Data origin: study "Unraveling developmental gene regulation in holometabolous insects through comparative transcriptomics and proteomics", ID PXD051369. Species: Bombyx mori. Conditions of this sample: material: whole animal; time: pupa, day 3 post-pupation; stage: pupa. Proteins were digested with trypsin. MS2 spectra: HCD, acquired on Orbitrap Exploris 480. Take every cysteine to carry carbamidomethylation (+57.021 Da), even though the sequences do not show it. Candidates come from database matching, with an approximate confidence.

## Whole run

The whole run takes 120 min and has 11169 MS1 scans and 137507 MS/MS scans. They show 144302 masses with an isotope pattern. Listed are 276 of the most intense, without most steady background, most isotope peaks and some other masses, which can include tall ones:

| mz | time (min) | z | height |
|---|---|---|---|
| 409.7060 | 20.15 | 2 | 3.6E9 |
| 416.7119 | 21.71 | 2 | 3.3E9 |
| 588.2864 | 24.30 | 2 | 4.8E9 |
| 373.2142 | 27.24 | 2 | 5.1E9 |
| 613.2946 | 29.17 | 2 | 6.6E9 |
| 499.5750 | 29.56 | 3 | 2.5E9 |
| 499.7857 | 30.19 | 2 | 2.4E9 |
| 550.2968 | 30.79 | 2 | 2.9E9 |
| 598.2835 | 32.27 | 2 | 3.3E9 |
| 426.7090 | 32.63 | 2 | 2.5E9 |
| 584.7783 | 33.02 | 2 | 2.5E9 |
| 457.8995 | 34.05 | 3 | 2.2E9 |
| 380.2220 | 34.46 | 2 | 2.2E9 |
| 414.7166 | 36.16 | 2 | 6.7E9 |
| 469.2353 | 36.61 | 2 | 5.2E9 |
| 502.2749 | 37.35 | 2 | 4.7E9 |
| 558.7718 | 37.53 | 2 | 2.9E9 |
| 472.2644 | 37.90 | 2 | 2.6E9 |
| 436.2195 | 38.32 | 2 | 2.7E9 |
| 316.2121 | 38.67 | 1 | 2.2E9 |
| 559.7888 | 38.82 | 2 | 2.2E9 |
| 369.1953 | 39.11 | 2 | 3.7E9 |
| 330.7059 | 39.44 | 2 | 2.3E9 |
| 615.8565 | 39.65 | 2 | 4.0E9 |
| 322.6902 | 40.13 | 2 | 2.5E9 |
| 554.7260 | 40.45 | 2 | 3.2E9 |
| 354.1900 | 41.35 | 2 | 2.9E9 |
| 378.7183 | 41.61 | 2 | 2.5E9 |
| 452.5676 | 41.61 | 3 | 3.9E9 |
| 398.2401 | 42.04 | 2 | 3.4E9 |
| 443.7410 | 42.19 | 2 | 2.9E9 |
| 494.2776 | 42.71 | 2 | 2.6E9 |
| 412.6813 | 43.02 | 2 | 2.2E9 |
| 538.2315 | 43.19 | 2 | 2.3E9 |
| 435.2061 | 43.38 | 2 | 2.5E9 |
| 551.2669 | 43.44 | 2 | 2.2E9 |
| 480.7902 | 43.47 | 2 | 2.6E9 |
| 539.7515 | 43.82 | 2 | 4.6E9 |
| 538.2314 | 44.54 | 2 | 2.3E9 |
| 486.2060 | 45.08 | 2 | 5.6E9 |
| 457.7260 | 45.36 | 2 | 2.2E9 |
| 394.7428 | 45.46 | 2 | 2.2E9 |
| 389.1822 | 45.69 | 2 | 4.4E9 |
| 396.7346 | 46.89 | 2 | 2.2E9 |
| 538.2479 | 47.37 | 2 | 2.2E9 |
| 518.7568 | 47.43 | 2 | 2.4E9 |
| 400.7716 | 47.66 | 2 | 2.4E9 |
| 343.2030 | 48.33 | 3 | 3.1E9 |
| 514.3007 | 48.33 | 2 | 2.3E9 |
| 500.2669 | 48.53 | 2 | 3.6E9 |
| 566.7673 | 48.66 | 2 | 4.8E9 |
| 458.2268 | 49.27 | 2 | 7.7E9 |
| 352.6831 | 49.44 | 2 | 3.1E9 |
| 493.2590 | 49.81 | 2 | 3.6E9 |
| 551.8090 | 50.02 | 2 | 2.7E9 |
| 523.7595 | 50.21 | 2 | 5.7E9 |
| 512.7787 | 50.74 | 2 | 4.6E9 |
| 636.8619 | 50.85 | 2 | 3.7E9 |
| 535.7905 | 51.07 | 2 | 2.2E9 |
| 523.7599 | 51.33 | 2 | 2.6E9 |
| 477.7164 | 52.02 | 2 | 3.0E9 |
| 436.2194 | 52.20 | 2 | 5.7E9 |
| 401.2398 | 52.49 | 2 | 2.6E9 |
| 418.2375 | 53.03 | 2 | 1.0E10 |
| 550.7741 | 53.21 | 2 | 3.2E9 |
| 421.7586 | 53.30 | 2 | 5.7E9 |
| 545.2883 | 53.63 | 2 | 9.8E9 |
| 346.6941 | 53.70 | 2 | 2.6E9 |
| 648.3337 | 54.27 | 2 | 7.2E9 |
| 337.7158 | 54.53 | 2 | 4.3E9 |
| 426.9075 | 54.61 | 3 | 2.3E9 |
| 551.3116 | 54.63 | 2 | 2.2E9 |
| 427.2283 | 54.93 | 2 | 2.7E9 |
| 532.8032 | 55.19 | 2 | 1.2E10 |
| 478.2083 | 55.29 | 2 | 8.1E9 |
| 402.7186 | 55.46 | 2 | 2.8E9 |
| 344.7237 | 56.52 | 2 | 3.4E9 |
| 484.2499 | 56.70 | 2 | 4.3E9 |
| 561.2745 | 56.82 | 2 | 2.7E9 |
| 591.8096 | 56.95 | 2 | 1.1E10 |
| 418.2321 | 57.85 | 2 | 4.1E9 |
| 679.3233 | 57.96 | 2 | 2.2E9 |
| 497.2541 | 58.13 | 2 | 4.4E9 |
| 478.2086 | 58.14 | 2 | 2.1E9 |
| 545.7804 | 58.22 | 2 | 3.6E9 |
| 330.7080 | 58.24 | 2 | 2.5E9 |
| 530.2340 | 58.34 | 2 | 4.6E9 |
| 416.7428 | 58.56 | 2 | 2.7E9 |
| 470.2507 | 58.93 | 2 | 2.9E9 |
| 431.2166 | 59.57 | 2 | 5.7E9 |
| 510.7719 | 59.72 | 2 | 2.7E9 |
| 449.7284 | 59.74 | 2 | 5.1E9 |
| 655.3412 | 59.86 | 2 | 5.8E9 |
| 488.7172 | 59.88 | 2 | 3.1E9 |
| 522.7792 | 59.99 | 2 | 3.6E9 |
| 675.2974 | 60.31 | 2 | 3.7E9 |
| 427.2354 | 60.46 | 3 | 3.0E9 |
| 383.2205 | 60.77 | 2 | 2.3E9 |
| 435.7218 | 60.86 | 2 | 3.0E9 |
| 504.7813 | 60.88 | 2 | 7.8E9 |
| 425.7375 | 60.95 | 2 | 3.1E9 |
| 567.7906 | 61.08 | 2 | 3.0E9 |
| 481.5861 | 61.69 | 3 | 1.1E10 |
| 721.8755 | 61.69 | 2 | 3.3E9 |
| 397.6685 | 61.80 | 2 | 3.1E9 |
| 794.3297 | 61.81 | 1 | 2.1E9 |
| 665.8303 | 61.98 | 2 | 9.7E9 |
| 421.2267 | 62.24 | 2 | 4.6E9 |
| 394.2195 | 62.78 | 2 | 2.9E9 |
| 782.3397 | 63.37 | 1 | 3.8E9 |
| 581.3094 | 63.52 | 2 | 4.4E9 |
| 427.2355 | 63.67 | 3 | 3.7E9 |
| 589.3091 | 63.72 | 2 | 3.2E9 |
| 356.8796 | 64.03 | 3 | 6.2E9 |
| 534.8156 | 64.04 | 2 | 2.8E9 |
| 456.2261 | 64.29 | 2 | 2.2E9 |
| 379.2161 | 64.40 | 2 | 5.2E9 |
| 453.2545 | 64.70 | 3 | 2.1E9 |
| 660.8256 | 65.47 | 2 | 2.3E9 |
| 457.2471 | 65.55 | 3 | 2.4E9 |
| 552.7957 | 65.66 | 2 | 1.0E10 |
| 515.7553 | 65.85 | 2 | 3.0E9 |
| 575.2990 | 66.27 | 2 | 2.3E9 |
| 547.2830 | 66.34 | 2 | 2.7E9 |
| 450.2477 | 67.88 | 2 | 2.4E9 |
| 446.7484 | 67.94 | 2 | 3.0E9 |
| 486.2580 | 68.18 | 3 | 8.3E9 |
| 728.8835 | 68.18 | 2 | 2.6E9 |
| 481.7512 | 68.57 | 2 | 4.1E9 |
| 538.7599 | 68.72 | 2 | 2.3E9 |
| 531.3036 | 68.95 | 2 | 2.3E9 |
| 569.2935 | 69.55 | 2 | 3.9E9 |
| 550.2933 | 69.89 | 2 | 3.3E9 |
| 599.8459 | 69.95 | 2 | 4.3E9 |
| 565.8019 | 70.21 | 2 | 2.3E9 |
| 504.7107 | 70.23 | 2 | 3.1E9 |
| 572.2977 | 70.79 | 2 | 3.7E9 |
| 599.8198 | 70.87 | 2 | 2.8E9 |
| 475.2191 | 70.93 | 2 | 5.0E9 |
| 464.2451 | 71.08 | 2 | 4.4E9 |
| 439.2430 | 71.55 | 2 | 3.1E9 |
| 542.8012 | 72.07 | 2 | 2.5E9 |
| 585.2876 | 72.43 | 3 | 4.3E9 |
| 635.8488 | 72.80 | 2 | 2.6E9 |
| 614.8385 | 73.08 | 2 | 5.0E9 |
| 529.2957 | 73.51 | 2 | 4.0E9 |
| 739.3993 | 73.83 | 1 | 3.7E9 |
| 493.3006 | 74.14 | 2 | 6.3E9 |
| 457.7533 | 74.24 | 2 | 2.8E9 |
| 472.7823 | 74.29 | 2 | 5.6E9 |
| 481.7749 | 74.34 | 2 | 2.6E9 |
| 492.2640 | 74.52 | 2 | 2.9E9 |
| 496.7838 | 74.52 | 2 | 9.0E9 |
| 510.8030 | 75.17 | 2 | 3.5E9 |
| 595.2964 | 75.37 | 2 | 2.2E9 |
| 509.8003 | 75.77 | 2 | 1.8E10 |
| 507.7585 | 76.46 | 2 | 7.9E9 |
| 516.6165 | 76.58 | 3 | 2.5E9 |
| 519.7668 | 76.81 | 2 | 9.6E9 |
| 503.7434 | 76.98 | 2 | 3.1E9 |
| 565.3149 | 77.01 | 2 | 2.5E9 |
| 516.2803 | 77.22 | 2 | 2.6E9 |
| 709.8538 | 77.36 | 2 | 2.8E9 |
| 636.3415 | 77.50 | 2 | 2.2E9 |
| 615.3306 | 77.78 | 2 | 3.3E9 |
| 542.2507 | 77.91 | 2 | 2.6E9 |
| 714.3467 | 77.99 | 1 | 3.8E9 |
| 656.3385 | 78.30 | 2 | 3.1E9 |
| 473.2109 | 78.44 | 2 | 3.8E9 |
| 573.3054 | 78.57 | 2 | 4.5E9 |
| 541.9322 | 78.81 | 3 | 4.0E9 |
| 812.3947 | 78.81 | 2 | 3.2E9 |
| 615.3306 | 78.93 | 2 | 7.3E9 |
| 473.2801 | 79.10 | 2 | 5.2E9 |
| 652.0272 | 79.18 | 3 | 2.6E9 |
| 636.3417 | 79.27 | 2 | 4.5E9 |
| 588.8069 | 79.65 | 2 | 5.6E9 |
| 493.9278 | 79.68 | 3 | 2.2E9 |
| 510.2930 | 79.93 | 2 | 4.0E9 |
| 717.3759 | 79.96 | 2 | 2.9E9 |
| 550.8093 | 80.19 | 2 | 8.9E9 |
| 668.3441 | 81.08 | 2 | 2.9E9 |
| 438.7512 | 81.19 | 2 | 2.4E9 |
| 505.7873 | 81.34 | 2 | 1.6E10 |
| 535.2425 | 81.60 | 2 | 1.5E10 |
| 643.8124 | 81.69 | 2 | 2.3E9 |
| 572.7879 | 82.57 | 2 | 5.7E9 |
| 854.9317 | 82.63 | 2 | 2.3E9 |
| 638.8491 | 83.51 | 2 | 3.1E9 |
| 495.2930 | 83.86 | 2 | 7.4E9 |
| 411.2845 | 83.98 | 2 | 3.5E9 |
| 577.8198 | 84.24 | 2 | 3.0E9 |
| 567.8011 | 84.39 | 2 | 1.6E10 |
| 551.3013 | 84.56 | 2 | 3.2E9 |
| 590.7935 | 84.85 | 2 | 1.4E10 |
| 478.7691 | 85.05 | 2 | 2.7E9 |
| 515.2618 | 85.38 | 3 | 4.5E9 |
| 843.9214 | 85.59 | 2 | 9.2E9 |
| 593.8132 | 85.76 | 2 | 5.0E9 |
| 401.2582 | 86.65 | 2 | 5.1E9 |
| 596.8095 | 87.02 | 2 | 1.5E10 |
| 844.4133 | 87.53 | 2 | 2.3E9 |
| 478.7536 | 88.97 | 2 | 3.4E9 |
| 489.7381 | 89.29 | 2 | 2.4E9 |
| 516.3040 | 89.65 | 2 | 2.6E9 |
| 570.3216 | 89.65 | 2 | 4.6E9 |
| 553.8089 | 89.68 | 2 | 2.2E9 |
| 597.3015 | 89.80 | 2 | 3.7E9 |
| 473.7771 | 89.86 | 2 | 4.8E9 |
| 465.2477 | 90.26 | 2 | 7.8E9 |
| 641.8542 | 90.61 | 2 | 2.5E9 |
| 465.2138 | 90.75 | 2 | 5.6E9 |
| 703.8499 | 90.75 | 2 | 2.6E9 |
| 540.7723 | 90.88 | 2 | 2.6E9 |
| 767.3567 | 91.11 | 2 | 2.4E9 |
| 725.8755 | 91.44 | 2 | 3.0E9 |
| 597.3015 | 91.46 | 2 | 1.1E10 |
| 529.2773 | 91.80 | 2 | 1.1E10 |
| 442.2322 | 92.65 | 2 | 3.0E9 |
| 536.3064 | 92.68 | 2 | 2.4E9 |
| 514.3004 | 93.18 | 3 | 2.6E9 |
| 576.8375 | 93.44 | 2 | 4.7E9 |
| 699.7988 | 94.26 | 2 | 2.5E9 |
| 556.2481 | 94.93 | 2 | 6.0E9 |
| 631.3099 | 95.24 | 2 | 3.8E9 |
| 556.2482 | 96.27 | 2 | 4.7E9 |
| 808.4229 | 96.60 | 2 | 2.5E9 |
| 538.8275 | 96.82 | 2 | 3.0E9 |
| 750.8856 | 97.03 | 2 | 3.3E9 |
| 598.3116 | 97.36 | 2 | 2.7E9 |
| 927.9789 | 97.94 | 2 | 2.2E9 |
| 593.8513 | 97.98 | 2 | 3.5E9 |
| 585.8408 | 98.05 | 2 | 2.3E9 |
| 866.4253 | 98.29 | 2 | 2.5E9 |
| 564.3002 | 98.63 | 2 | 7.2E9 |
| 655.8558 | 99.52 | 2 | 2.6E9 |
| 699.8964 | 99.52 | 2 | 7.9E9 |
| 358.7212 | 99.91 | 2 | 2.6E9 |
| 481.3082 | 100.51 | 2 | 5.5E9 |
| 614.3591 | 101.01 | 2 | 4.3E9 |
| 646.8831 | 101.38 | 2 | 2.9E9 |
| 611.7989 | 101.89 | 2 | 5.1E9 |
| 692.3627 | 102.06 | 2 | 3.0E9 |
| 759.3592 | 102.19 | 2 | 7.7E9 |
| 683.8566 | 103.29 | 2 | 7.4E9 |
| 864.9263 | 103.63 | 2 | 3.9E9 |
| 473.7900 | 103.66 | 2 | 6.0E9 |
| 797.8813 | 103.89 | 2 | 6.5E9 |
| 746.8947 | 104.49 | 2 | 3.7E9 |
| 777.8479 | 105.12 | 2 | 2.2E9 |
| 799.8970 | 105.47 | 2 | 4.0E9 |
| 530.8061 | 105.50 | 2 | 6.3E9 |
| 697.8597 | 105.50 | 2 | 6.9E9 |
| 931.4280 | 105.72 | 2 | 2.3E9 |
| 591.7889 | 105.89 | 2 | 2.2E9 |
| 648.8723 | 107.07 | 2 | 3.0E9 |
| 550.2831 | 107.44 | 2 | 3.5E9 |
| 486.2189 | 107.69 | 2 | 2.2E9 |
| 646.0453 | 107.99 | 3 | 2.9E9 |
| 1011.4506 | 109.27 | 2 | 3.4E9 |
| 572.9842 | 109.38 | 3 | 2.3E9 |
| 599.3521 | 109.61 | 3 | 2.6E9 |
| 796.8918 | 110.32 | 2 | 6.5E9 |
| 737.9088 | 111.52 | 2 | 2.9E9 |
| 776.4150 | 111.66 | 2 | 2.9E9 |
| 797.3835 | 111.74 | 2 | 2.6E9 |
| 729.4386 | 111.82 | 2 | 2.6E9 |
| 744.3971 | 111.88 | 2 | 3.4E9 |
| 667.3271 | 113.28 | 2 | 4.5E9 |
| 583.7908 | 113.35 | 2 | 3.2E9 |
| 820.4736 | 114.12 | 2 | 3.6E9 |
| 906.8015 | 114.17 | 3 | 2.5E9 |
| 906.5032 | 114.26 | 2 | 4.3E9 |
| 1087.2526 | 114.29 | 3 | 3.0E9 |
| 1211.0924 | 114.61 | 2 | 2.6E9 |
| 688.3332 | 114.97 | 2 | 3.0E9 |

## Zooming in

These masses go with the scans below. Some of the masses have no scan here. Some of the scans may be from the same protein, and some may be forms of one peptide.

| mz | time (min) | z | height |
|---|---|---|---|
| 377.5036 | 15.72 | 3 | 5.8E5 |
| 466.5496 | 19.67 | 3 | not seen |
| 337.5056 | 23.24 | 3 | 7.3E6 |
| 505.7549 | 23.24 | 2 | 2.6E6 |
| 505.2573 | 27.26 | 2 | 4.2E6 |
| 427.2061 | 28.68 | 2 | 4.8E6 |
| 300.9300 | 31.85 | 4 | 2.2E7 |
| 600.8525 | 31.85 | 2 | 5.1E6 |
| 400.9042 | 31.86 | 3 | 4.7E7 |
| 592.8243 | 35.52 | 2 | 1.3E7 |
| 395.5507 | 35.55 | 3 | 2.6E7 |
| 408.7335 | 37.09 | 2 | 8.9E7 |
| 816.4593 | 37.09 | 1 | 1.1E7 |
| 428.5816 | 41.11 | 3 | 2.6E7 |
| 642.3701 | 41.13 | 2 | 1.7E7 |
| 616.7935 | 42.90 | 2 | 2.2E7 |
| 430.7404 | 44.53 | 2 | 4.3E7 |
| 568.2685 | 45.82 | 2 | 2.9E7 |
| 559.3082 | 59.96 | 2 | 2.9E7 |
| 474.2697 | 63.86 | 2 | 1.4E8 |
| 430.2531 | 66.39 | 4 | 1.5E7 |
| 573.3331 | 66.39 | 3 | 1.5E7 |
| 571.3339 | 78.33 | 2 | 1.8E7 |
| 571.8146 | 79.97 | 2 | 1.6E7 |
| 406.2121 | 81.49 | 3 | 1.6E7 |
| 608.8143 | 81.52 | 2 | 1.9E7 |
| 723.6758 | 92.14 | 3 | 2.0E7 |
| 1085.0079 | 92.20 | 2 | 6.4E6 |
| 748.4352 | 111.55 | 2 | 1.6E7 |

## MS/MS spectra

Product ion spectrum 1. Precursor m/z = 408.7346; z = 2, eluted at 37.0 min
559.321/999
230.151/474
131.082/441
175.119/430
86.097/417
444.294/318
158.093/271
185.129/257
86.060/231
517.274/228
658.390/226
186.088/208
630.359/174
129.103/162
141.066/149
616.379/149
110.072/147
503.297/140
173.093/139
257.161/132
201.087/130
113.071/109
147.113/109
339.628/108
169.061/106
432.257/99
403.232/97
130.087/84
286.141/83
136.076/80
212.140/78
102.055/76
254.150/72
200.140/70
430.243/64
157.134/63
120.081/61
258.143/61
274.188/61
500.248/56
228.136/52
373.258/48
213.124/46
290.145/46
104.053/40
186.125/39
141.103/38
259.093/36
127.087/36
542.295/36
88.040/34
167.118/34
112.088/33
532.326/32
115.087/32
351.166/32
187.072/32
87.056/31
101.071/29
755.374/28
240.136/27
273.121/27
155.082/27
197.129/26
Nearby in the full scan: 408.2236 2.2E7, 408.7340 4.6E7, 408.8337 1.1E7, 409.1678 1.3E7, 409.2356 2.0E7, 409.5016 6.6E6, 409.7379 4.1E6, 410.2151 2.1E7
Peak annotations: 175.12: y1; 274.19: y2; 432.26: y4; 503.30: y5; 616.38: y6; 201.09: b2; 158.09: y1-NH3; 257.16: y2-NH3; 173.09: a2; 240.14: int(SAV-H2O); 258.14: int(SAV); 86.10: imm. L/I; 102.06: imm. E; 112.09: imm. R-NH3
Suggested sequence: AELASAVR (prob. 0.99)
Protein: Nesprin-1 (A0A8R2LZD3)

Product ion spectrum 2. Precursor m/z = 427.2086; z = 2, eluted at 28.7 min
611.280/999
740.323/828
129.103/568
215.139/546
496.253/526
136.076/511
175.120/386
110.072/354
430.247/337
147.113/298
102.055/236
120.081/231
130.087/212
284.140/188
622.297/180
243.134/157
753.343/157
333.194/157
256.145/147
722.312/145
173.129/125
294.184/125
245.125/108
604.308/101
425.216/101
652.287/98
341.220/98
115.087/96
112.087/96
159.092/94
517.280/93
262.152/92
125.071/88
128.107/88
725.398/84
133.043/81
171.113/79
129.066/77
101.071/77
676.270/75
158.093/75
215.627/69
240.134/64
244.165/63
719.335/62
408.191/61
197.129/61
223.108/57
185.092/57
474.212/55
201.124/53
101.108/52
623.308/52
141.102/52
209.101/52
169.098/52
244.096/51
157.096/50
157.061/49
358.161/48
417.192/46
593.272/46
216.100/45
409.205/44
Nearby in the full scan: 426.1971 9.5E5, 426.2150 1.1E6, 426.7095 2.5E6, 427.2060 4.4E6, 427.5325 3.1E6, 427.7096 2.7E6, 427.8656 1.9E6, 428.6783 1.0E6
Peak annotations: 175.12: y1; 262.15: y2; 425.22: y3; 496.25: y4; 611.28: y5; 740.32: y6; 243.13: b2; 358.16: b3; 158.09: y1-NH3; 245.13: y2-NH3; 408.19: y3-NH3; 593.27: y5-H2O; 722.31: y6-H2O; 215.14: a2; 102.06: imm. E; 112.09: imm. R-NH3; 136.08: imm. Y
Suggested sequence: IEDAYSR (prob. 0.98)
Protein: Nesprin-1 (A0A8R2LZD3)
Another precursor seems to contribute: KQCGSDSSPWK, 3+, precursor 427.20. Ions: 147.11: y1; 333.19: y2; 417.19: b3; 430.25: y3; 474.21: b4; 517.28: y4; 604.31: y5; 676.27: b6; 719.34: y6

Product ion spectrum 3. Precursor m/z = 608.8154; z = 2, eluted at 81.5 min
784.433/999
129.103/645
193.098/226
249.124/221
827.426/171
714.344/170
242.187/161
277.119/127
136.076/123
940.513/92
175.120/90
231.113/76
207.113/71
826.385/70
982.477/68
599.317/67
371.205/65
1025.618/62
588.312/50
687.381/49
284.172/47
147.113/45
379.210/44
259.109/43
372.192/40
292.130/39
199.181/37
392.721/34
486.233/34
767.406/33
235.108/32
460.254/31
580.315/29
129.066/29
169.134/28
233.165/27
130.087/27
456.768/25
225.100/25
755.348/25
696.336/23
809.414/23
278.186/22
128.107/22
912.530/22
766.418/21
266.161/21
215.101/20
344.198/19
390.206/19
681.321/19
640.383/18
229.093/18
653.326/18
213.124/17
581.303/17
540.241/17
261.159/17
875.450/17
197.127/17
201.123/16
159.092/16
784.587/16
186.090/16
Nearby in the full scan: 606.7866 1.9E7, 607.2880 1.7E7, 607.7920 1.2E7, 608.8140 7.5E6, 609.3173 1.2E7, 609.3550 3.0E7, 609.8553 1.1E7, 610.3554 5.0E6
Peak annotations: 147.11: y1; 284.17: y2; 371.21: y3; 486.23: y4; 599.32: y5; 714.34: y6; 827.43: y7; 940.51: y8; 277.12: b2; 390.21: b3; 129.10: y1-H2O; 130.09: y1-NH3; 266.16: y2-H2O; 581.30: y5-H2O; 696.34: y6-H2O; 809.41: y7-H2O; 259.11: b2-H2O; 372.19: b3-H2O; 249.12: a2
Suggested sequence: EFLLDLDSHK (prob. 0.99)
Protein: Nesprin-1 (A0A8R2LZD3)

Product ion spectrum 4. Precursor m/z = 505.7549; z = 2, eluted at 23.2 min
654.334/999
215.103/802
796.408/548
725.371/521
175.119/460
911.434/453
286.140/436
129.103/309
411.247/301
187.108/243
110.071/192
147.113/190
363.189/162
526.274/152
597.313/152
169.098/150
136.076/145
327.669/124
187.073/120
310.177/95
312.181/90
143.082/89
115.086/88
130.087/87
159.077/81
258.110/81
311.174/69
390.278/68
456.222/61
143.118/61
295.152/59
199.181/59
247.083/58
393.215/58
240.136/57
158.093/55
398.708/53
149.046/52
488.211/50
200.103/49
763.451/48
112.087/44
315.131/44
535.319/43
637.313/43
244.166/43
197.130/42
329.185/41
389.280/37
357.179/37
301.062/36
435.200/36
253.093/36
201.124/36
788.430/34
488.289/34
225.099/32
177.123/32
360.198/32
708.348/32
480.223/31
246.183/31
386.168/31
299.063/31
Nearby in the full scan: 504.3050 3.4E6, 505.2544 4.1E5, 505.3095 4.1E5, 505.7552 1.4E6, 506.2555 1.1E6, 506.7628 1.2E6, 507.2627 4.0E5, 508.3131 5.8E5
Peak annotations: 175.12: y1; 312.18: y2; 411.25: y3; 526.27: y4; 597.31: y5; 654.33: y6; 327.67: y6^2+; 725.37: y7; 363.19: y7^2+; 796.41: y8; 398.71: y8^2+; 911.43: y9; 456.22: y9^2+; 215.10: b2; 286.14: b3; 357.18: b4; 158.09: y1-NH3; 295.15: y2-NH3; 708.35: y7-NH3; 187.11: a2; 329.19: a4; 115.09: int(AA-CO); 143.08: int(AA); 159.08: int(DA-CO); 187.07: int(DA); 200.10: int(AAG); 258.11: int(DAA); 315.13: int(DAAG); 110.07: imm. H; 112.09: imm. R-NH3
Suggested sequence: VDAAGADVHR (prob. 0.99)
Protein: Nesprin-1 (A0A8R2LZD3)

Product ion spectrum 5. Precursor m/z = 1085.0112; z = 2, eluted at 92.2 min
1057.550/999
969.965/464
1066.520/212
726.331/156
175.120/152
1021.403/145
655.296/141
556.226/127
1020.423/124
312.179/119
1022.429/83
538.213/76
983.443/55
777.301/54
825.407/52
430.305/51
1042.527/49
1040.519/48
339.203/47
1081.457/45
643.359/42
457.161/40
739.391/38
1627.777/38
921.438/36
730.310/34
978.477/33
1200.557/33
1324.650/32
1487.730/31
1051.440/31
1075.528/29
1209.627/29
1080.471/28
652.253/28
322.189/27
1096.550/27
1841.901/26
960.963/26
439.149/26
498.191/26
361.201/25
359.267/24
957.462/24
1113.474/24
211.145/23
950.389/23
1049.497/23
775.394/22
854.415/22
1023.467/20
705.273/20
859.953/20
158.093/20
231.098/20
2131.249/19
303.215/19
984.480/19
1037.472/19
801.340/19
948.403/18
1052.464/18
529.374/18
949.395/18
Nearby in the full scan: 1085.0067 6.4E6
Peak annotations: 175.12: y1; 312.18: y2; 739.39: y6; 854.42: y7; 983.44: y8; 1096.55: y9; 1209.63: y10; 1324.65: y11; 1487.73: y12; 1841.90: y15; 921.44: y15^2+; 969.97: y16^2+; 231.10: b2; 158.09: y1-NH3; 960.96: y16-H2O^2+; 730.31: int(PPEQYD)
Suggested sequence: TEPPEQYDLLEDAIQDHR (prob. 0.99)
Protein: Nesprin-1 (A0A8R2LZD3)

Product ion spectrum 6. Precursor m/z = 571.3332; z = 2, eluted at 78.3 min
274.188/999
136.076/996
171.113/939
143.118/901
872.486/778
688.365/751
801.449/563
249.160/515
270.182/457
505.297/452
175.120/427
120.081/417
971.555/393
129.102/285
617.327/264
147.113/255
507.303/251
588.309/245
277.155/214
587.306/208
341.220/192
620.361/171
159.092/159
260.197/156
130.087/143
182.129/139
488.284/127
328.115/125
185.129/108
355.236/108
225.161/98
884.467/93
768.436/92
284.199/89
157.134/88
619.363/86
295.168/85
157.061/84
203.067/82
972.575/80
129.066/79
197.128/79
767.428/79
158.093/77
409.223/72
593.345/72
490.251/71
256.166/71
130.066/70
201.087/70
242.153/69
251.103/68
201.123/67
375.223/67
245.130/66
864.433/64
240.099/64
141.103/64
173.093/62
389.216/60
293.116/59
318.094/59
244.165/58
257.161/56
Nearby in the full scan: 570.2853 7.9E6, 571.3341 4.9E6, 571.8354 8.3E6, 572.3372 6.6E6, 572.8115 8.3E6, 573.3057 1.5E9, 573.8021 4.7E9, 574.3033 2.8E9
Peak annotations: 175.12: y1; 274.19: y2; 389.22: y3; 488.28: y4; 617.33: y5; 688.37: y6; 801.45: y7; 872.49: y8; 971.56: y9; 171.11: b2; 270.18: b3; 341.22: b4; 158.09: y1-NH3; 257.16: y2-NH3; 143.12: a2; 157.13: int(AL-CO); 173.09: int(AE-CO); 185.13: int(AL); 201.09: int(AE); 256.17: int(ALA); 284.20: int(VAL); 355.24: int(VALA)
Suggested sequence: AVVALAEVDVR (prob. 0.99)
Protein: Nesprin-1 (A0A8R2LZD3)

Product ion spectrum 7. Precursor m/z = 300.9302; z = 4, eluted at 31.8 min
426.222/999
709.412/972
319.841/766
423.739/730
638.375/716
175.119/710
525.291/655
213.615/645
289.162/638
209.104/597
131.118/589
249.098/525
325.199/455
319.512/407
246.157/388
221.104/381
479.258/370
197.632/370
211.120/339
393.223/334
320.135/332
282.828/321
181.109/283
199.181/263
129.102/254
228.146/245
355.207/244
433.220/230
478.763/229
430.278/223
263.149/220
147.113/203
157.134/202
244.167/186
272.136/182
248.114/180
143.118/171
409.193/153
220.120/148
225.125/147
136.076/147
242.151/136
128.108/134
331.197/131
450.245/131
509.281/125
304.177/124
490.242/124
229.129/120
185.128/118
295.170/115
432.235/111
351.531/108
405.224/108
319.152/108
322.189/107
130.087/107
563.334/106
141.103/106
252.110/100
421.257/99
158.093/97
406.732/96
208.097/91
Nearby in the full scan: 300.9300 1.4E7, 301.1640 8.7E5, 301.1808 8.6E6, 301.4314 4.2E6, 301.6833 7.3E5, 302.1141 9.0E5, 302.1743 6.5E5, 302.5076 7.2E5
Peak annotations: 175.12: y1; 289.16: y2; 426.22: y3; 213.62: y3^2+; 525.29: y4; 263.15: y4^2+; 638.38: y5; 709.41: y6; 355.21: y6^2+; 423.74: y7^2+; 282.83: y7^3+; 563.33: b5; 158.09: y1-NH3; 272.14: y2-NH3; 409.19: y3-NH3; 479.26: y8-NH3^2+; 199.18: a2; 157.13: int(AL-CO); 181.11: int(HA-CO); 185.13: int(AL); 209.10: int(HA); 242.15: int(LQ); 252.11: int(HN); 322.19: int(HAL); 421.26: int(HALV); 450.25: int(LQHA)
Suggested sequence: LLQHALVHNR (prob. 0.98)
Protein: Nesprin-1 (A0A8R2LZD3)

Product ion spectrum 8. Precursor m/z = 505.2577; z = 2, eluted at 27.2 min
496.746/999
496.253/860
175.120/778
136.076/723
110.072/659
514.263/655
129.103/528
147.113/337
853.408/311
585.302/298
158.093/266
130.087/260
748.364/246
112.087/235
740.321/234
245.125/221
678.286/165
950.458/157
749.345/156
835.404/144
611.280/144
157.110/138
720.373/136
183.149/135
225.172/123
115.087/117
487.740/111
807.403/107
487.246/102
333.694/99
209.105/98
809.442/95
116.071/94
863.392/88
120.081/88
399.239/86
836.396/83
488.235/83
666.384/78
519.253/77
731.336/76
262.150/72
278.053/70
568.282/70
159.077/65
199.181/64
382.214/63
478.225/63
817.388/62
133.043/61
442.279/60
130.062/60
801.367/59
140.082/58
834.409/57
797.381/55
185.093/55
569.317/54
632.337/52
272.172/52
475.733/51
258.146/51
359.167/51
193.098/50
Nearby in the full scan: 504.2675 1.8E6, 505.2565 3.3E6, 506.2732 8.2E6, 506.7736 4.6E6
Against scan 2, the neutral mass is about 156.10 Da heavier. The peaks in common include that scan's y1, y2, y4, y5 and y6. Moved by the same mass: scan 2's b2 to 399.24 (b3 here), b3 to 514.26 (b4 here).
Peak annotations: 175.12: y1; 262.15: y2; 496.25: y4; 611.28: y5; 740.32: y6; 853.41: y7; 399.24: b3; 514.26: b4; 585.30: b5; 748.36: b6; 835.40: b7; 157.11: y1-H2O; 158.09: y1-NH3; 245.13: y2-NH3; 382.21: b3-NH3; 731.34: b6-NH3; 817.39: b7-H2O; 720.37: a6; 807.40: a7; 496.75: parent-NH3^2+; 112.09: imm. R-NH3; 136.08: imm. Y
Suggested sequence: RIEDAYSR (prob. 0.99)
Protein: Nesprin-1 (A0A8R2LZD3)

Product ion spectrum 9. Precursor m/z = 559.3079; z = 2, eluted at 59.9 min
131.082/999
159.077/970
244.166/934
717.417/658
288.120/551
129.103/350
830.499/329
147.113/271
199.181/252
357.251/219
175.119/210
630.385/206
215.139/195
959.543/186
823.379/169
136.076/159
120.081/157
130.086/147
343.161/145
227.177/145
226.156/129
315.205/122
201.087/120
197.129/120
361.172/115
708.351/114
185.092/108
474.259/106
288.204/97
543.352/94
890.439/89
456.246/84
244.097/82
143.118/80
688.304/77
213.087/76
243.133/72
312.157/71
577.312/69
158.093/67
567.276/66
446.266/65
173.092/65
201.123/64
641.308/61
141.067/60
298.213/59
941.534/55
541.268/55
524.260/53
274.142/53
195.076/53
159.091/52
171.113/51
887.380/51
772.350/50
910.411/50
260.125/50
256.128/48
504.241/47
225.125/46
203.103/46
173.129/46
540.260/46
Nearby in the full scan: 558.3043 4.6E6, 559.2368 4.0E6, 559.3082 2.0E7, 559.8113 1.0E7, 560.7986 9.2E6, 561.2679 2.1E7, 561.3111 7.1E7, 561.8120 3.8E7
Peak annotations: 147.11: y1; 244.17: y2; 357.25: y3; 543.35: y5; 630.39: y6; 717.42: y7; 830.50: y8; 959.54: y9; 159.08: b2; 288.12: b3; 129.10: y1-H2O; 130.09: y1-NH3; 226.16: y2-H2O; 941.53: y9-H2O; 141.07: b2-H2O; 131.08: a2; 260.13: a3; 173.09: int(AE-CO); 173.13: int(LS-CO); 201.09: int(AE); 201.12: int(LS); 215.14: int(EL-CO); 225.13: int(EL-H2O); 243.13: int(EL); 256.13: int(SSV-H2O); 274.14: int(SSV); 361.17: int(SSSV)
Suggested sequence: SAELSSSVLPK (prob. 0.99)
Protein: Nesprin-1 (A0A8R2LZD3)

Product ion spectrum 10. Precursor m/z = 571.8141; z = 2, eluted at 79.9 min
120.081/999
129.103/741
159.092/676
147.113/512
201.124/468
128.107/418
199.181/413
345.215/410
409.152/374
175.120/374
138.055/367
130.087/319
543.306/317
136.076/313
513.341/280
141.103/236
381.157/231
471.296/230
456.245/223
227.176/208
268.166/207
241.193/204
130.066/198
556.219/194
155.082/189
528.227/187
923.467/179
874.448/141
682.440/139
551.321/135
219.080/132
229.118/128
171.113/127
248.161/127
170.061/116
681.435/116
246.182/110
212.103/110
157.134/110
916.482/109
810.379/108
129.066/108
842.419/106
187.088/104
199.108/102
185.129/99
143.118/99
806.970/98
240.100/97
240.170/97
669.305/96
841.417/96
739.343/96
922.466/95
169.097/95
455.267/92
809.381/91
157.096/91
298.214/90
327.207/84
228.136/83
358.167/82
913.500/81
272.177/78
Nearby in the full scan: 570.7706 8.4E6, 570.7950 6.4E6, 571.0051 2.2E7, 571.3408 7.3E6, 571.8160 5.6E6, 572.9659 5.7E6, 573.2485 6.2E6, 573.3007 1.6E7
Peak annotations: 147.11: y1; 471.30: y4; 913.50: y8; 229.12: b2; 358.17: b3; 129.10: y1-H2O; 130.09: y1-NH3; 201.12: a2
Suggested sequence: DLEALEPNLK at M+1 (prob. 0.35)
Protein: Nesprin-1 (A0A8R2LZD3), if the peptide is right

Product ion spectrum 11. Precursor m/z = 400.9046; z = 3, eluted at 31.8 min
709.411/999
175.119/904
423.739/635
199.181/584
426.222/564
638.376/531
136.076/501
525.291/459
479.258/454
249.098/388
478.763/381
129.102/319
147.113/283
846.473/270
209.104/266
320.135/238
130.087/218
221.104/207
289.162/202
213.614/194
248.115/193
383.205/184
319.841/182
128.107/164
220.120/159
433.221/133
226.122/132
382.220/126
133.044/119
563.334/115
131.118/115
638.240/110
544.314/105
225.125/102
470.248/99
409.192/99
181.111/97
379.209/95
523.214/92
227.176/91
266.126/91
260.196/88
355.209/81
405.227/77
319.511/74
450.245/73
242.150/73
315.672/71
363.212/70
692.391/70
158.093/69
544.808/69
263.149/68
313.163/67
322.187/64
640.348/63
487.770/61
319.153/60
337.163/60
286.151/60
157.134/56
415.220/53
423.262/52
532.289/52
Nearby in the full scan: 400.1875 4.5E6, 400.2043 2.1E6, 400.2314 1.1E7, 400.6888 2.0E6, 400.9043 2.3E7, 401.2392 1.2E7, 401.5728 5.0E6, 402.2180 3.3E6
Same neutral mass as scan 7, at another charge and at about the same time. Recurring here: that scan's y3, y3^2+, y4, y4^2+, y5, y6, y6^2+ and y7^2+.
Peak annotations: 175.12: y1; 289.16: y2; 426.22: y3; 213.61: y3^2+; 525.29: y4; 263.15: y4^2+; 638.38: y5; 709.41: y6; 355.21: y6^2+; 846.47: y7; 423.74: y7^2+; 487.77: y8^2+; 544.31: y9^2+; 363.21: y9^3+; 227.18: b2; 563.33: b5; 158.09: y1-NH3; 409.19: y3-NH3; 692.39: y6-NH3; 479.26: y8-NH3^2+; 199.18: a2; 181.11: int(HA-CO); 209.10: int(HA); 242.15: int(LQ); 266.13: int(QH); 322.19: int(HAL); 337.16: int(QHA); 379.21: int(LQH); 450.25: int(LQHA)
Suggested sequence: LLQHALVHNR (prob. 0.99)
Protein: Nesprin-1 (A0A8R2LZD3)

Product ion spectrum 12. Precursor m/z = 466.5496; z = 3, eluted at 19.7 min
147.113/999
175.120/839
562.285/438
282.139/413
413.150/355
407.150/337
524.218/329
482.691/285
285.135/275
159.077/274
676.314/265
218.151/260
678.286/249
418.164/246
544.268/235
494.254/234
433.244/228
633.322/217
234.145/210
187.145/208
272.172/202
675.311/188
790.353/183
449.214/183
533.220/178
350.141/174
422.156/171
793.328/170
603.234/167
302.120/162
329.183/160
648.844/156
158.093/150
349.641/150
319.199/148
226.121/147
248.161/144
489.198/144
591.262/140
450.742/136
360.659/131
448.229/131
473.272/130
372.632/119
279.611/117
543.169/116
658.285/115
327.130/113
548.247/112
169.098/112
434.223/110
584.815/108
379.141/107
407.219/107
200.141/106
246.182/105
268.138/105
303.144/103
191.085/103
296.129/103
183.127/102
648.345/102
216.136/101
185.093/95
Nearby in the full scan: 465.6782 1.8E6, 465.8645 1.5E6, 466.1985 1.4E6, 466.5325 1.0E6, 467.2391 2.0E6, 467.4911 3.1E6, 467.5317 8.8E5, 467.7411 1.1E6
Peak annotations: 147.11: y1; 234.15: y2; 268.14: b2; 591.26: b5; 360.66: b6^2+; 418.16: b7^2+; 482.69: b8^2+; 533.22: b9^2+; 216.14: y2-H2O; 790.35: y7-NH3; 524.22: b9-H2O^2+
Suggested sequence: [Gln->pyro-Glu]-QRGEHEDETVSK (prob. 0.75)
Protein: Nesprin-1 (A0A8R2LZD3), if the peptide is right
Another precursor seems to contribute: FHM[Oxidation]GNCAENTAK, 3+, precursor 465.86. Ions: 218.15: y2; 285.14: b2; 319.20: y3; 562.29: y5; 603.23: b5; 633.32: y6

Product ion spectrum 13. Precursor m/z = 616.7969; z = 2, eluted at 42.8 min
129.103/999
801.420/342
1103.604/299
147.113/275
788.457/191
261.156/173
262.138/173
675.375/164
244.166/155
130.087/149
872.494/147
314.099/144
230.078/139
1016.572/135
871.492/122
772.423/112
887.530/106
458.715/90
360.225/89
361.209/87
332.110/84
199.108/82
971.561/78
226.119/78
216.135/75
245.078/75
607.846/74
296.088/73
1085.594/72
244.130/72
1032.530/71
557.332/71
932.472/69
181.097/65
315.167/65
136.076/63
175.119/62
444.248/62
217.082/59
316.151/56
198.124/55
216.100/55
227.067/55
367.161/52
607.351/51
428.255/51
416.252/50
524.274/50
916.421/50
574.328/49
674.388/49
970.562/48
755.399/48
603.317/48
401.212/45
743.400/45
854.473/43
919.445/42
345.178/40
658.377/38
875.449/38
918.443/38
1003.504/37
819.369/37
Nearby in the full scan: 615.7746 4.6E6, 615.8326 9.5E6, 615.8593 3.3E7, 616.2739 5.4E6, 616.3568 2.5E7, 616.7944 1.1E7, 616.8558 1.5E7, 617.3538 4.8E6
Peak annotations: 147.11: y1; 360.23: y4; 875.45: y9; 932.47: y10; 1003.50: y11; 230.08: b2; 129.10: y1-H2O; 130.09: y1-NH3
Suggested sequence: DNAGSDELAAAAK (prob. 0.90)
Protein: Nesprin-1 (A0A8R2LZD3)
Another precursor seems to contribute: KSEVITNVVNK, 2+, precursor 615.86. Ions: 216.14: b2; 261.16: y2; 345.18: b3; 444.25: b4; 557.33: b5; 658.38: b6; 674.39: y6; 772.42: b7; 871.49: b8; 970.56: b9

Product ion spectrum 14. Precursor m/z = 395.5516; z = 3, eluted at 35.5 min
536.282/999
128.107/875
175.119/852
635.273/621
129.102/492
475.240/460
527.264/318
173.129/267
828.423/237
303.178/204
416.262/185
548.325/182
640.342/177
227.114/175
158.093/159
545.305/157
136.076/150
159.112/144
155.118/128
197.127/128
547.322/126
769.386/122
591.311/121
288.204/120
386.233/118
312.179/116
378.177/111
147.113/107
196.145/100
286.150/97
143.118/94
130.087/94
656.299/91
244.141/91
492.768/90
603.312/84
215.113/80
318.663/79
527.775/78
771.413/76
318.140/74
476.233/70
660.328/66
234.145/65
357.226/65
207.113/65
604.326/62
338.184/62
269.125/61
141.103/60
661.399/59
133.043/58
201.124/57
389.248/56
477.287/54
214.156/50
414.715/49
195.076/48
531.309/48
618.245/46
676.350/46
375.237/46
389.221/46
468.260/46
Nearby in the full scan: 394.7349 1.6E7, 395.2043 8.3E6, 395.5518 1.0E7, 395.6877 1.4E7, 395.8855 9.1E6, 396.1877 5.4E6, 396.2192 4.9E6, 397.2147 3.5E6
Peak annotations: 175.12: y1; 303.18: y2; 416.26: y3; 545.31: y4; 660.33: y5; 828.42: y7; 414.72: y7^2+; 492.77: y8^2+; 536.28: y9^2+; 201.12: b2; 357.23: b3; 640.34: b6; 769.39: b7; 158.09: y1-NH3; 286.15: y2-NH3; 173.13: a2
Suggested sequence: LSRPADELQR (prob. 0.99)
Protein: Nesprin-1 (A0A8R2LZD3)

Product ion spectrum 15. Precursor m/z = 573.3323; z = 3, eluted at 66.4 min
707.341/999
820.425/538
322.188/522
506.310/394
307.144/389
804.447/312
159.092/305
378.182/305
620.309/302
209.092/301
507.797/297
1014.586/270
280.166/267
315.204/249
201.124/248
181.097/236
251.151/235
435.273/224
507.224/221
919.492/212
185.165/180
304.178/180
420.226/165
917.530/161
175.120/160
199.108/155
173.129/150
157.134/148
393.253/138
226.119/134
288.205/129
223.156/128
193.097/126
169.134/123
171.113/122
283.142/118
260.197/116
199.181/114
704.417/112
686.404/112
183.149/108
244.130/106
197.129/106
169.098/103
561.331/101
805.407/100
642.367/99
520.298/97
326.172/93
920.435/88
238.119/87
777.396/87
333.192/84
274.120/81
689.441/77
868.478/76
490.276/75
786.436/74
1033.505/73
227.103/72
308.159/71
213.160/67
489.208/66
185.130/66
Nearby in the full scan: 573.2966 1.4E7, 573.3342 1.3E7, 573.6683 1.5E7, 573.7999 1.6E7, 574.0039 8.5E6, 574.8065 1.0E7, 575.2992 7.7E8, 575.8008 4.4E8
Peak annotations: 260.20: y2; 561.33: y5; 804.45: y7; 917.53: y8; 1014.59: y9; 507.80: y9^2+; 642.37: y12^2+; 185.13: b2; 322.19: b3; 435.27: b4; 506.31: b5; 704.42: b7; 304.18: b3-H2O; 686.40: b7-H2O; 157.13: a2; 326.17: int(PLD)
Suggested sequence: ALHLAPTPLDKEATLK (prob. 0.99)
Protein: Nesprin-1 (A0A8R2LZD3)

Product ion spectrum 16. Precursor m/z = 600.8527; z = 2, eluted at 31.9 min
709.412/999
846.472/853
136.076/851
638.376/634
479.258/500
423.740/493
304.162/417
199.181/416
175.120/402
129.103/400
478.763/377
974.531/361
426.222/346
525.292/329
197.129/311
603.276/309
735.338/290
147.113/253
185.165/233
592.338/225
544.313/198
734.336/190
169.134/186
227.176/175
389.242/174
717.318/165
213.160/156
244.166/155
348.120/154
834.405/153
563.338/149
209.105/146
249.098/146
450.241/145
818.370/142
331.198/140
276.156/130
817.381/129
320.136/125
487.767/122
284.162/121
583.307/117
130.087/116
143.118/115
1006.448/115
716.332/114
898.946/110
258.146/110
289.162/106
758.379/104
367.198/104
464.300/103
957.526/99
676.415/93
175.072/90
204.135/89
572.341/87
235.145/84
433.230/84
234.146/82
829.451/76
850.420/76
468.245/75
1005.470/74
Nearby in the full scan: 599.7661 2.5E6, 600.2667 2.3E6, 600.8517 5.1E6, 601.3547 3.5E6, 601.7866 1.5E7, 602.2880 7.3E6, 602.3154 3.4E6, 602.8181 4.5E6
Same neutral mass as scan 7, in a different charge state and at about the same time. Shared peaks include scan 7's b5, y1, y2, y3, y4, y5, y6 and y7^2+.
Peak annotations: 175.12: y1; 289.16: y2; 426.22: y3; 525.29: y4; 638.38: y5; 709.41: y6; 846.47: y7; 423.74: y7^2+; 974.53: y8; 487.77: y8^2+; 544.31: y9^2+; 227.18: b2; 563.34: b5; 676.42: b6; 829.45: y7-NH3; 479.26: y8-NH3^2+; 199.18: a2; 592.34: parent-NH3^2+; 185.17: int(LV-CO); 209.11: int(HA); 213.16: int(LV)
Suggested sequence: LLQHALVHNR (prob. 0.99)
Protein: Nesprin-1 (A0A8R2LZD3)

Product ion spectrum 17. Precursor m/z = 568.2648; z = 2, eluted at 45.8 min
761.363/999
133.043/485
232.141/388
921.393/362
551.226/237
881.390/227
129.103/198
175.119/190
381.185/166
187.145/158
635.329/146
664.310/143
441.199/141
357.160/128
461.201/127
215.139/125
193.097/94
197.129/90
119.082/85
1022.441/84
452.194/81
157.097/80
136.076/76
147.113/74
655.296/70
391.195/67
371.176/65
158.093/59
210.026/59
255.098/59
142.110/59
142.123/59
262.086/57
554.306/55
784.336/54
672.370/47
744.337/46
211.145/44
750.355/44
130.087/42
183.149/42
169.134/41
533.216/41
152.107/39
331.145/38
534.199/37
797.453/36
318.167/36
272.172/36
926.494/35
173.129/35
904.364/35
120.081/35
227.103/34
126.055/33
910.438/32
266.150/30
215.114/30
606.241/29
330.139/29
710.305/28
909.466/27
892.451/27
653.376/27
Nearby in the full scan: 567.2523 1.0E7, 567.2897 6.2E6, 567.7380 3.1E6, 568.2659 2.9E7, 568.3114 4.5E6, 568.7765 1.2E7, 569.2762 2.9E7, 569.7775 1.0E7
Peak annotations: 175.12: y1; 391.20: y3; 551.23: y4; 664.31: y5; 761.36: y6; 381.19: y6^2+; 921.39: y7; 461.20: y7^2+; 1022.44: y8; 215.14: b2; 158.09: y1-NH3; 533.22: y4-H2O; 534.20: y4-NH3; 744.34: y6-NH3; 904.36: y7-NH3; 452.19: y7-H2O^2+; 197.13: b2-H2O; 357.16: b3-H2O; 187.15: a2; 183.15: int(PL-CO); 211.15: int(PL); 262.09: int(TC); 371.18: int(CPL); 133.04: imm. C(cam)
Suggested sequence: LTCPLCSER (prob. 0.98)
Protein: Nesprin-1 (A0A8R2LZD3)

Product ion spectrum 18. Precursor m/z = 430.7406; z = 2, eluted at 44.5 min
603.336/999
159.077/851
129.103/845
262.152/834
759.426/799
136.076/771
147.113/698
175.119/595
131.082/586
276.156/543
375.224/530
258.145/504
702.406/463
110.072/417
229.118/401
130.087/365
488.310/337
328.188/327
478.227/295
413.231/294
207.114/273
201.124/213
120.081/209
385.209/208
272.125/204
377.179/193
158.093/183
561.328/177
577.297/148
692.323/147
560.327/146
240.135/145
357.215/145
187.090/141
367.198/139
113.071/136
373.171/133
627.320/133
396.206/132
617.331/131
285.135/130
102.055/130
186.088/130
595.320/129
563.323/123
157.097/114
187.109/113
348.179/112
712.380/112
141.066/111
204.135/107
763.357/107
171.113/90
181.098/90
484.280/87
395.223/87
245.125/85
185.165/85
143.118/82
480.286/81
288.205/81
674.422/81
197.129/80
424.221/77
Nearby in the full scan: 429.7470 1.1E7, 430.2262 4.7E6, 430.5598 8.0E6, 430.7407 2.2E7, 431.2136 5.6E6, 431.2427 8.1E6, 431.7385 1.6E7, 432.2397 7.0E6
Peak annotations: 147.11: y1; 276.16: y2; 375.22: y3; 488.31: y4; 603.34: y5; 702.41: y6; 759.43: y7; 159.08: b2; 258.15: b3; 373.17: b4; 129.10: y1-H2O; 130.09: y1-NH3; 357.22: y3-H2O; 141.07: b2-H2O; 240.14: b3-H2O; 131.08: a2; 157.10: int(GV); 201.12: int(DI-CO); 229.12: int(DI); 272.13: int(GVD); 328.19: int(VDI); 385.21: int(GVDI); 102.06: imm. E
Suggested sequence: TGVDIVEK (prob. 0.99)
Protein: Nesprin-1 (A0A8R2LZD3)

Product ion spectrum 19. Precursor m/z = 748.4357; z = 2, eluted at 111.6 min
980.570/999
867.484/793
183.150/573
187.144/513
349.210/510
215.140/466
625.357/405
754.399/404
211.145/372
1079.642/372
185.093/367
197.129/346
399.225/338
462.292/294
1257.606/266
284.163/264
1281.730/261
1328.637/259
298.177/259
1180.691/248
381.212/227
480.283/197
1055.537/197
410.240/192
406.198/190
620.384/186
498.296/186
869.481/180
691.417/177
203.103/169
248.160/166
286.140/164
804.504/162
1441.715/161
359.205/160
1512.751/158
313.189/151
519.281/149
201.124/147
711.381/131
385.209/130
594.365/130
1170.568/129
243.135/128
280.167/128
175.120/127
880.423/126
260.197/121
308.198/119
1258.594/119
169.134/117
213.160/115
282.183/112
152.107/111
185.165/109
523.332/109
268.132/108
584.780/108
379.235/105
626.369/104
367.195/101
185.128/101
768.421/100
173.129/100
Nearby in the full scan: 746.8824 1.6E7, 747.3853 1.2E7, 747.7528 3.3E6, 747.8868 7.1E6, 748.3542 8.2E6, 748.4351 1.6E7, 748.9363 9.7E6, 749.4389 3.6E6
Peak annotations: 248.16: y2; 349.21: y3; 462.29: y4; 625.36: y5; 754.40: y6; 867.48: y7; 980.57: y8; 1079.64: y9; 1180.69: y10; 1281.73: y11; 215.14: b2; 197.13: b2-H2O; 298.18: b3-H2O; 399.23: b4-H2O; 498.30: b5-H2O; 187.14: a2; 173.13: int(TV-CO); 185.09: int(TT-H2O); 185.17: int(VI-CO); 201.12: int(TV); 203.10: int(TT); 213.16: int(VI); 243.14: int(LE); 406.20: int(LEY); 519.28: int(ILEY)
Suggested sequence: LTTTVILEYLTTK (prob. 0.99)
Protein: Nesprin-1 (A0A8R2LZD3)

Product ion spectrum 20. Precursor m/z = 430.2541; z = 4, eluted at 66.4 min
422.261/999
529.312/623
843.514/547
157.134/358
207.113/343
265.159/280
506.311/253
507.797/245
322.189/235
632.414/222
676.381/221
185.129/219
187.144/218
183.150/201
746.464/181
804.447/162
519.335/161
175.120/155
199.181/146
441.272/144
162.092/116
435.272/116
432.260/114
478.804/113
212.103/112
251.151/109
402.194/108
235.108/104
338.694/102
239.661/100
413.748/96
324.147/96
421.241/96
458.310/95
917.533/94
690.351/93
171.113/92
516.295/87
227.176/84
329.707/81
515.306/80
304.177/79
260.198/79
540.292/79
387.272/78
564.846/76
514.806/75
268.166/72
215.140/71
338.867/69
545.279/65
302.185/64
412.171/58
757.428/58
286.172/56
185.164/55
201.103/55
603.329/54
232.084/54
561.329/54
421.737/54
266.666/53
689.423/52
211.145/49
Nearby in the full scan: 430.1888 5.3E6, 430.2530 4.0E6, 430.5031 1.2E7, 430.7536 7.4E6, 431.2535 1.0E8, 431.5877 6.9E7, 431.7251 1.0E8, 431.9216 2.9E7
The same neutral mass as scan 15, in a different charge state and at about the same time. Shared peaks include scan 15's b3, b4, b5, y2, y5, y7, y8 and y9^2+.
Peak annotations: 260.20: y2; 561.33: y5; 689.42: y6; 804.45: y7; 917.53: y8; 507.80: y9^2+; 338.87: y9^3+; 185.13: b2; 322.19: b3; 435.27: b4; 506.31: b5; 302.19: b6^2+; 304.18: b3-H2O; 157.13: a2
Suggested sequence: ALHLAPTPLDKEATLK (prob. 0.99)
Protein: Nesprin-1 (A0A8R2LZD3)

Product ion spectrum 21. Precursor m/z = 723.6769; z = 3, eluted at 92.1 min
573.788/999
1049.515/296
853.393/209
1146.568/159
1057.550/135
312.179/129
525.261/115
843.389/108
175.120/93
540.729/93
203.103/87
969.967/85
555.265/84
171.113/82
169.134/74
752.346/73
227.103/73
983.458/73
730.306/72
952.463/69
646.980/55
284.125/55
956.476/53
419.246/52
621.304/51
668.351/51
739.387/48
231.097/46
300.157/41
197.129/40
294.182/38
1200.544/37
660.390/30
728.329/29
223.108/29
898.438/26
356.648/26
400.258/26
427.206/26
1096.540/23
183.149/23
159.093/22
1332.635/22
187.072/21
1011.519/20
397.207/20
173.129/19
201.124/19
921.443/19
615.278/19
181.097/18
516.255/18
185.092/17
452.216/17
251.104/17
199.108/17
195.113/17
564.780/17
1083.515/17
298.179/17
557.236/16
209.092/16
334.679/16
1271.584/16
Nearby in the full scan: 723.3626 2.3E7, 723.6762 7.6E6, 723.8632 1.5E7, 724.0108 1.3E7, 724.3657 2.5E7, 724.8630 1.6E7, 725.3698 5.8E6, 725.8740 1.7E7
The same neutral mass as scan 5, at another charge and at about the same time. Recurring here: scan 5's b2, y1, y2, y6, y8, y9, y15^2+ and y16^2+.
Peak annotations: 175.12: y1; 312.18: y2; 427.21: y3; 555.27: y4; 668.35: y5; 334.68: y5^2+; 739.39: y6; 983.46: y8; 1096.54: y9; 921.44: y15^2+; 969.97: y16^2+; 646.98: y16^3+; 231.10: b2; 203.10: a2; 300.16: a3
Suggested sequence: TEPPEQYDLLEDAIQDHR (prob. 0.99)
Protein: Nesprin-1 (A0A8R2LZD3)
Another precursor seems to contribute: LGEPPVTMSDMLR, 2+, precursor 723.36. Ions: 171.11: b2; 397.21: b4; 419.25: y3; 621.30: y5; 752.35: y6; 853.39: y7; 952.46: y8; 1049.52: y9; 1146.57: y10; 1332.64: y12

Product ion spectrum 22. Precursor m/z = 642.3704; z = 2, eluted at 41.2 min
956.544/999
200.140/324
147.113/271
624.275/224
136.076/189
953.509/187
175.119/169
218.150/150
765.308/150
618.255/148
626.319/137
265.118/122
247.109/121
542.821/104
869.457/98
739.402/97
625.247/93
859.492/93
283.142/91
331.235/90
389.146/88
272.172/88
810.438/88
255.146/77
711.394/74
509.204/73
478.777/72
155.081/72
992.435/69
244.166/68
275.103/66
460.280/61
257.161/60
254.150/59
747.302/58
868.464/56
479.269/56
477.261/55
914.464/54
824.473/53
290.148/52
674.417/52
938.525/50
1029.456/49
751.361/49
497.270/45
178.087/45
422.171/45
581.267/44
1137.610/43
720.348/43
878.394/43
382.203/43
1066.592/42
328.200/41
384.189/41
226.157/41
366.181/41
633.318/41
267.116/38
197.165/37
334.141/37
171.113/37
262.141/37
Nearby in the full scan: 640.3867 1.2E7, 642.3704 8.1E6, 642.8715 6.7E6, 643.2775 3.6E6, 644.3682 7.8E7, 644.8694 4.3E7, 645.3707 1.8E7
Peak annotations: 147.11: y1; 218.15: y2; 331.24: y3; 460.28: y4; 674.42: y6; 859.49: y8; 956.54: y9; 478.78: y9^2+; 542.82: y10^2+; 328.20: b4; 824.47: b9; 953.51: b10; 477.26: b10^2+; 1066.59: b11; 1137.61: b12; 200.14: y2-H2O; 938.53: y9-H2O; 257.16: int(GAK); 283.14: int(PGQ); 384.19: int(PGQT); 497.27: int(PGQTL); 626.32: int(PGQTLE)
Suggested sequence: AGAKPGQTLELAK (prob. 0.99)
Protein: Nesprin-1 (A0A8R2LZD3)

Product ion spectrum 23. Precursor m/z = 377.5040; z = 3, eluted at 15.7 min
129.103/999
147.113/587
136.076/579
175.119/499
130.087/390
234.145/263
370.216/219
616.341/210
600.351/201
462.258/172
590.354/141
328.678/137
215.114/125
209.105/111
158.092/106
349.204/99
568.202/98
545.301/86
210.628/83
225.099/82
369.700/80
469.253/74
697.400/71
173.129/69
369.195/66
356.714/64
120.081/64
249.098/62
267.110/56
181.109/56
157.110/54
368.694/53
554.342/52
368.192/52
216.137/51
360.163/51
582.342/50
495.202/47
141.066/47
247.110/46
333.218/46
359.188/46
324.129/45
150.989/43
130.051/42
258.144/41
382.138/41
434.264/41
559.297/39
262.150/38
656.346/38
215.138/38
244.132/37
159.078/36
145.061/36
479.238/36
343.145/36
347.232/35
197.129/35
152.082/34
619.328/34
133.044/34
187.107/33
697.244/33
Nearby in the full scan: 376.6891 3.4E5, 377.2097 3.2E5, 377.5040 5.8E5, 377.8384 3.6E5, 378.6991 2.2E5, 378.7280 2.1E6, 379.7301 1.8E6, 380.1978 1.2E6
Peak annotations: 147.11: y1; 234.15: y2; 434.26: y4; 324.13: b3; 568.20: b5; 697.24: b6; 129.10: y1-H2O; 130.09: y1-NH3; 216.14: y2-H2O; 159.08: a2; 382.14: int(HED)
Suggested sequence: GEHEDETVSK (prob. 0.95)
Protein: Nesprin-1 (A0A8R2LZD3)

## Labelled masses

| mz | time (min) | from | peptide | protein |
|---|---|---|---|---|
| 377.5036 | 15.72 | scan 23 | GEHEDETVSK | Nesprin-1 (A0A8R2LZD3) |
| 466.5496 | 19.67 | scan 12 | [Gln->pyro-Glu]-QRGEHEDETVSK (uncertain) | Nesprin-1 (A0A8R2LZD3), if the peptide is right |
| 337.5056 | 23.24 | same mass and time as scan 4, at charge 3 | VDAAGADVHR | Nesprin-1 (A0A8R2LZD3) |
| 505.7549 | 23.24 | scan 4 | VDAAGADVHR | Nesprin-1 (A0A8R2LZD3) |
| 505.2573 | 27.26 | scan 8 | RIEDAYSR | Nesprin-1 (A0A8R2LZD3) |
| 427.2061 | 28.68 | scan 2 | IEDAYSR | Nesprin-1 (A0A8R2LZD3) |
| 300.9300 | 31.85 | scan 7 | LLQHALVHNR | Nesprin-1 (A0A8R2LZD3) |
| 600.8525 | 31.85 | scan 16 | LLQHALVHNR | Nesprin-1 (A0A8R2LZD3) |
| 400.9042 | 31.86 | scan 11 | LLQHALVHNR | Nesprin-1 (A0A8R2LZD3) |
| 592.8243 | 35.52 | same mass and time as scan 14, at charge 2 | LSRPADELQR | Nesprin-1 (A0A8R2LZD3) |
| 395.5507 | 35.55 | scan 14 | LSRPADELQR | Nesprin-1 (A0A8R2LZD3) |
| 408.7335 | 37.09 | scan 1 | AELASAVR | Nesprin-1 (A0A8R2LZD3) |
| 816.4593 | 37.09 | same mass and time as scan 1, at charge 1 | AELASAVR | Nesprin-1 (A0A8R2LZD3) |
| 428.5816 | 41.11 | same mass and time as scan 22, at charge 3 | AGAKPGQTLELAK | Nesprin-1 (A0A8R2LZD3) |
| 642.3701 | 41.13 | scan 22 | AGAKPGQTLELAK | Nesprin-1 (A0A8R2LZD3) |
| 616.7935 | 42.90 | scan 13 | DNAGSDELAAAAK | Nesprin-1 (A0A8R2LZD3) |
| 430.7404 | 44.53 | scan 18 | TGVDIVEK | Nesprin-1 (A0A8R2LZD3) |
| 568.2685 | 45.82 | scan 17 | LTCPLCSER | Nesprin-1 (A0A8R2LZD3) |
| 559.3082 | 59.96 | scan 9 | SAELSSSVLPK | Nesprin-1 (A0A8R2LZD3) |
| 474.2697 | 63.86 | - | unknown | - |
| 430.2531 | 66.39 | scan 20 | ALHLAPTPLDKEATLK | Nesprin-1 (A0A8R2LZD3) |
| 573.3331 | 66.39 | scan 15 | ALHLAPTPLDKEATLK | Nesprin-1 (A0A8R2LZD3) |
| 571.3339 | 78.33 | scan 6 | AVVALAEVDVR | Nesprin-1 (A0A8R2LZD3) |
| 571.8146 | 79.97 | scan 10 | DLEALEPNLK at M+1 (only a guess) | Nesprin-1 (A0A8R2LZD3), if the peptide is right |
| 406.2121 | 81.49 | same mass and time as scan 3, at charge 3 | EFLLDLDSHK | Nesprin-1 (A0A8R2LZD3) |
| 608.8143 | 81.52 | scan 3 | EFLLDLDSHK | Nesprin-1 (A0A8R2LZD3) |
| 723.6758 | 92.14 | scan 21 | TEPPEQYDLLEDAIQDHR | Nesprin-1 (A0A8R2LZD3) |
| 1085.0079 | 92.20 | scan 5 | TEPPEQYDLLEDAIQDHR | Nesprin-1 (A0A8R2LZD3) |
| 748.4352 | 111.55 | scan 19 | LTTTVILEYLTTK | Nesprin-1 (A0A8R2LZD3) |

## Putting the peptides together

- Scans 1, 2, 3, 4, 5, 6, 7, 8, 9, 11, 13, 14, 15, 16, 17, 18, 19, 20, 21, 22 and 23: 17 peptides of Nesprin-1 (A0A8R2LZD3). These scans cover residues 16161-16173, 16224-16231, 16253-16263, 16285-16294, 16309-16316, 16350-16359, 16368-16378, 16382-16397, 16488-16495, 16514-16526, 16531-16543, 16608-16616, 16643-16670, 16720-16729 and 16757-16766 of its 16957 residues. Scans 10 and 12 may belong here too.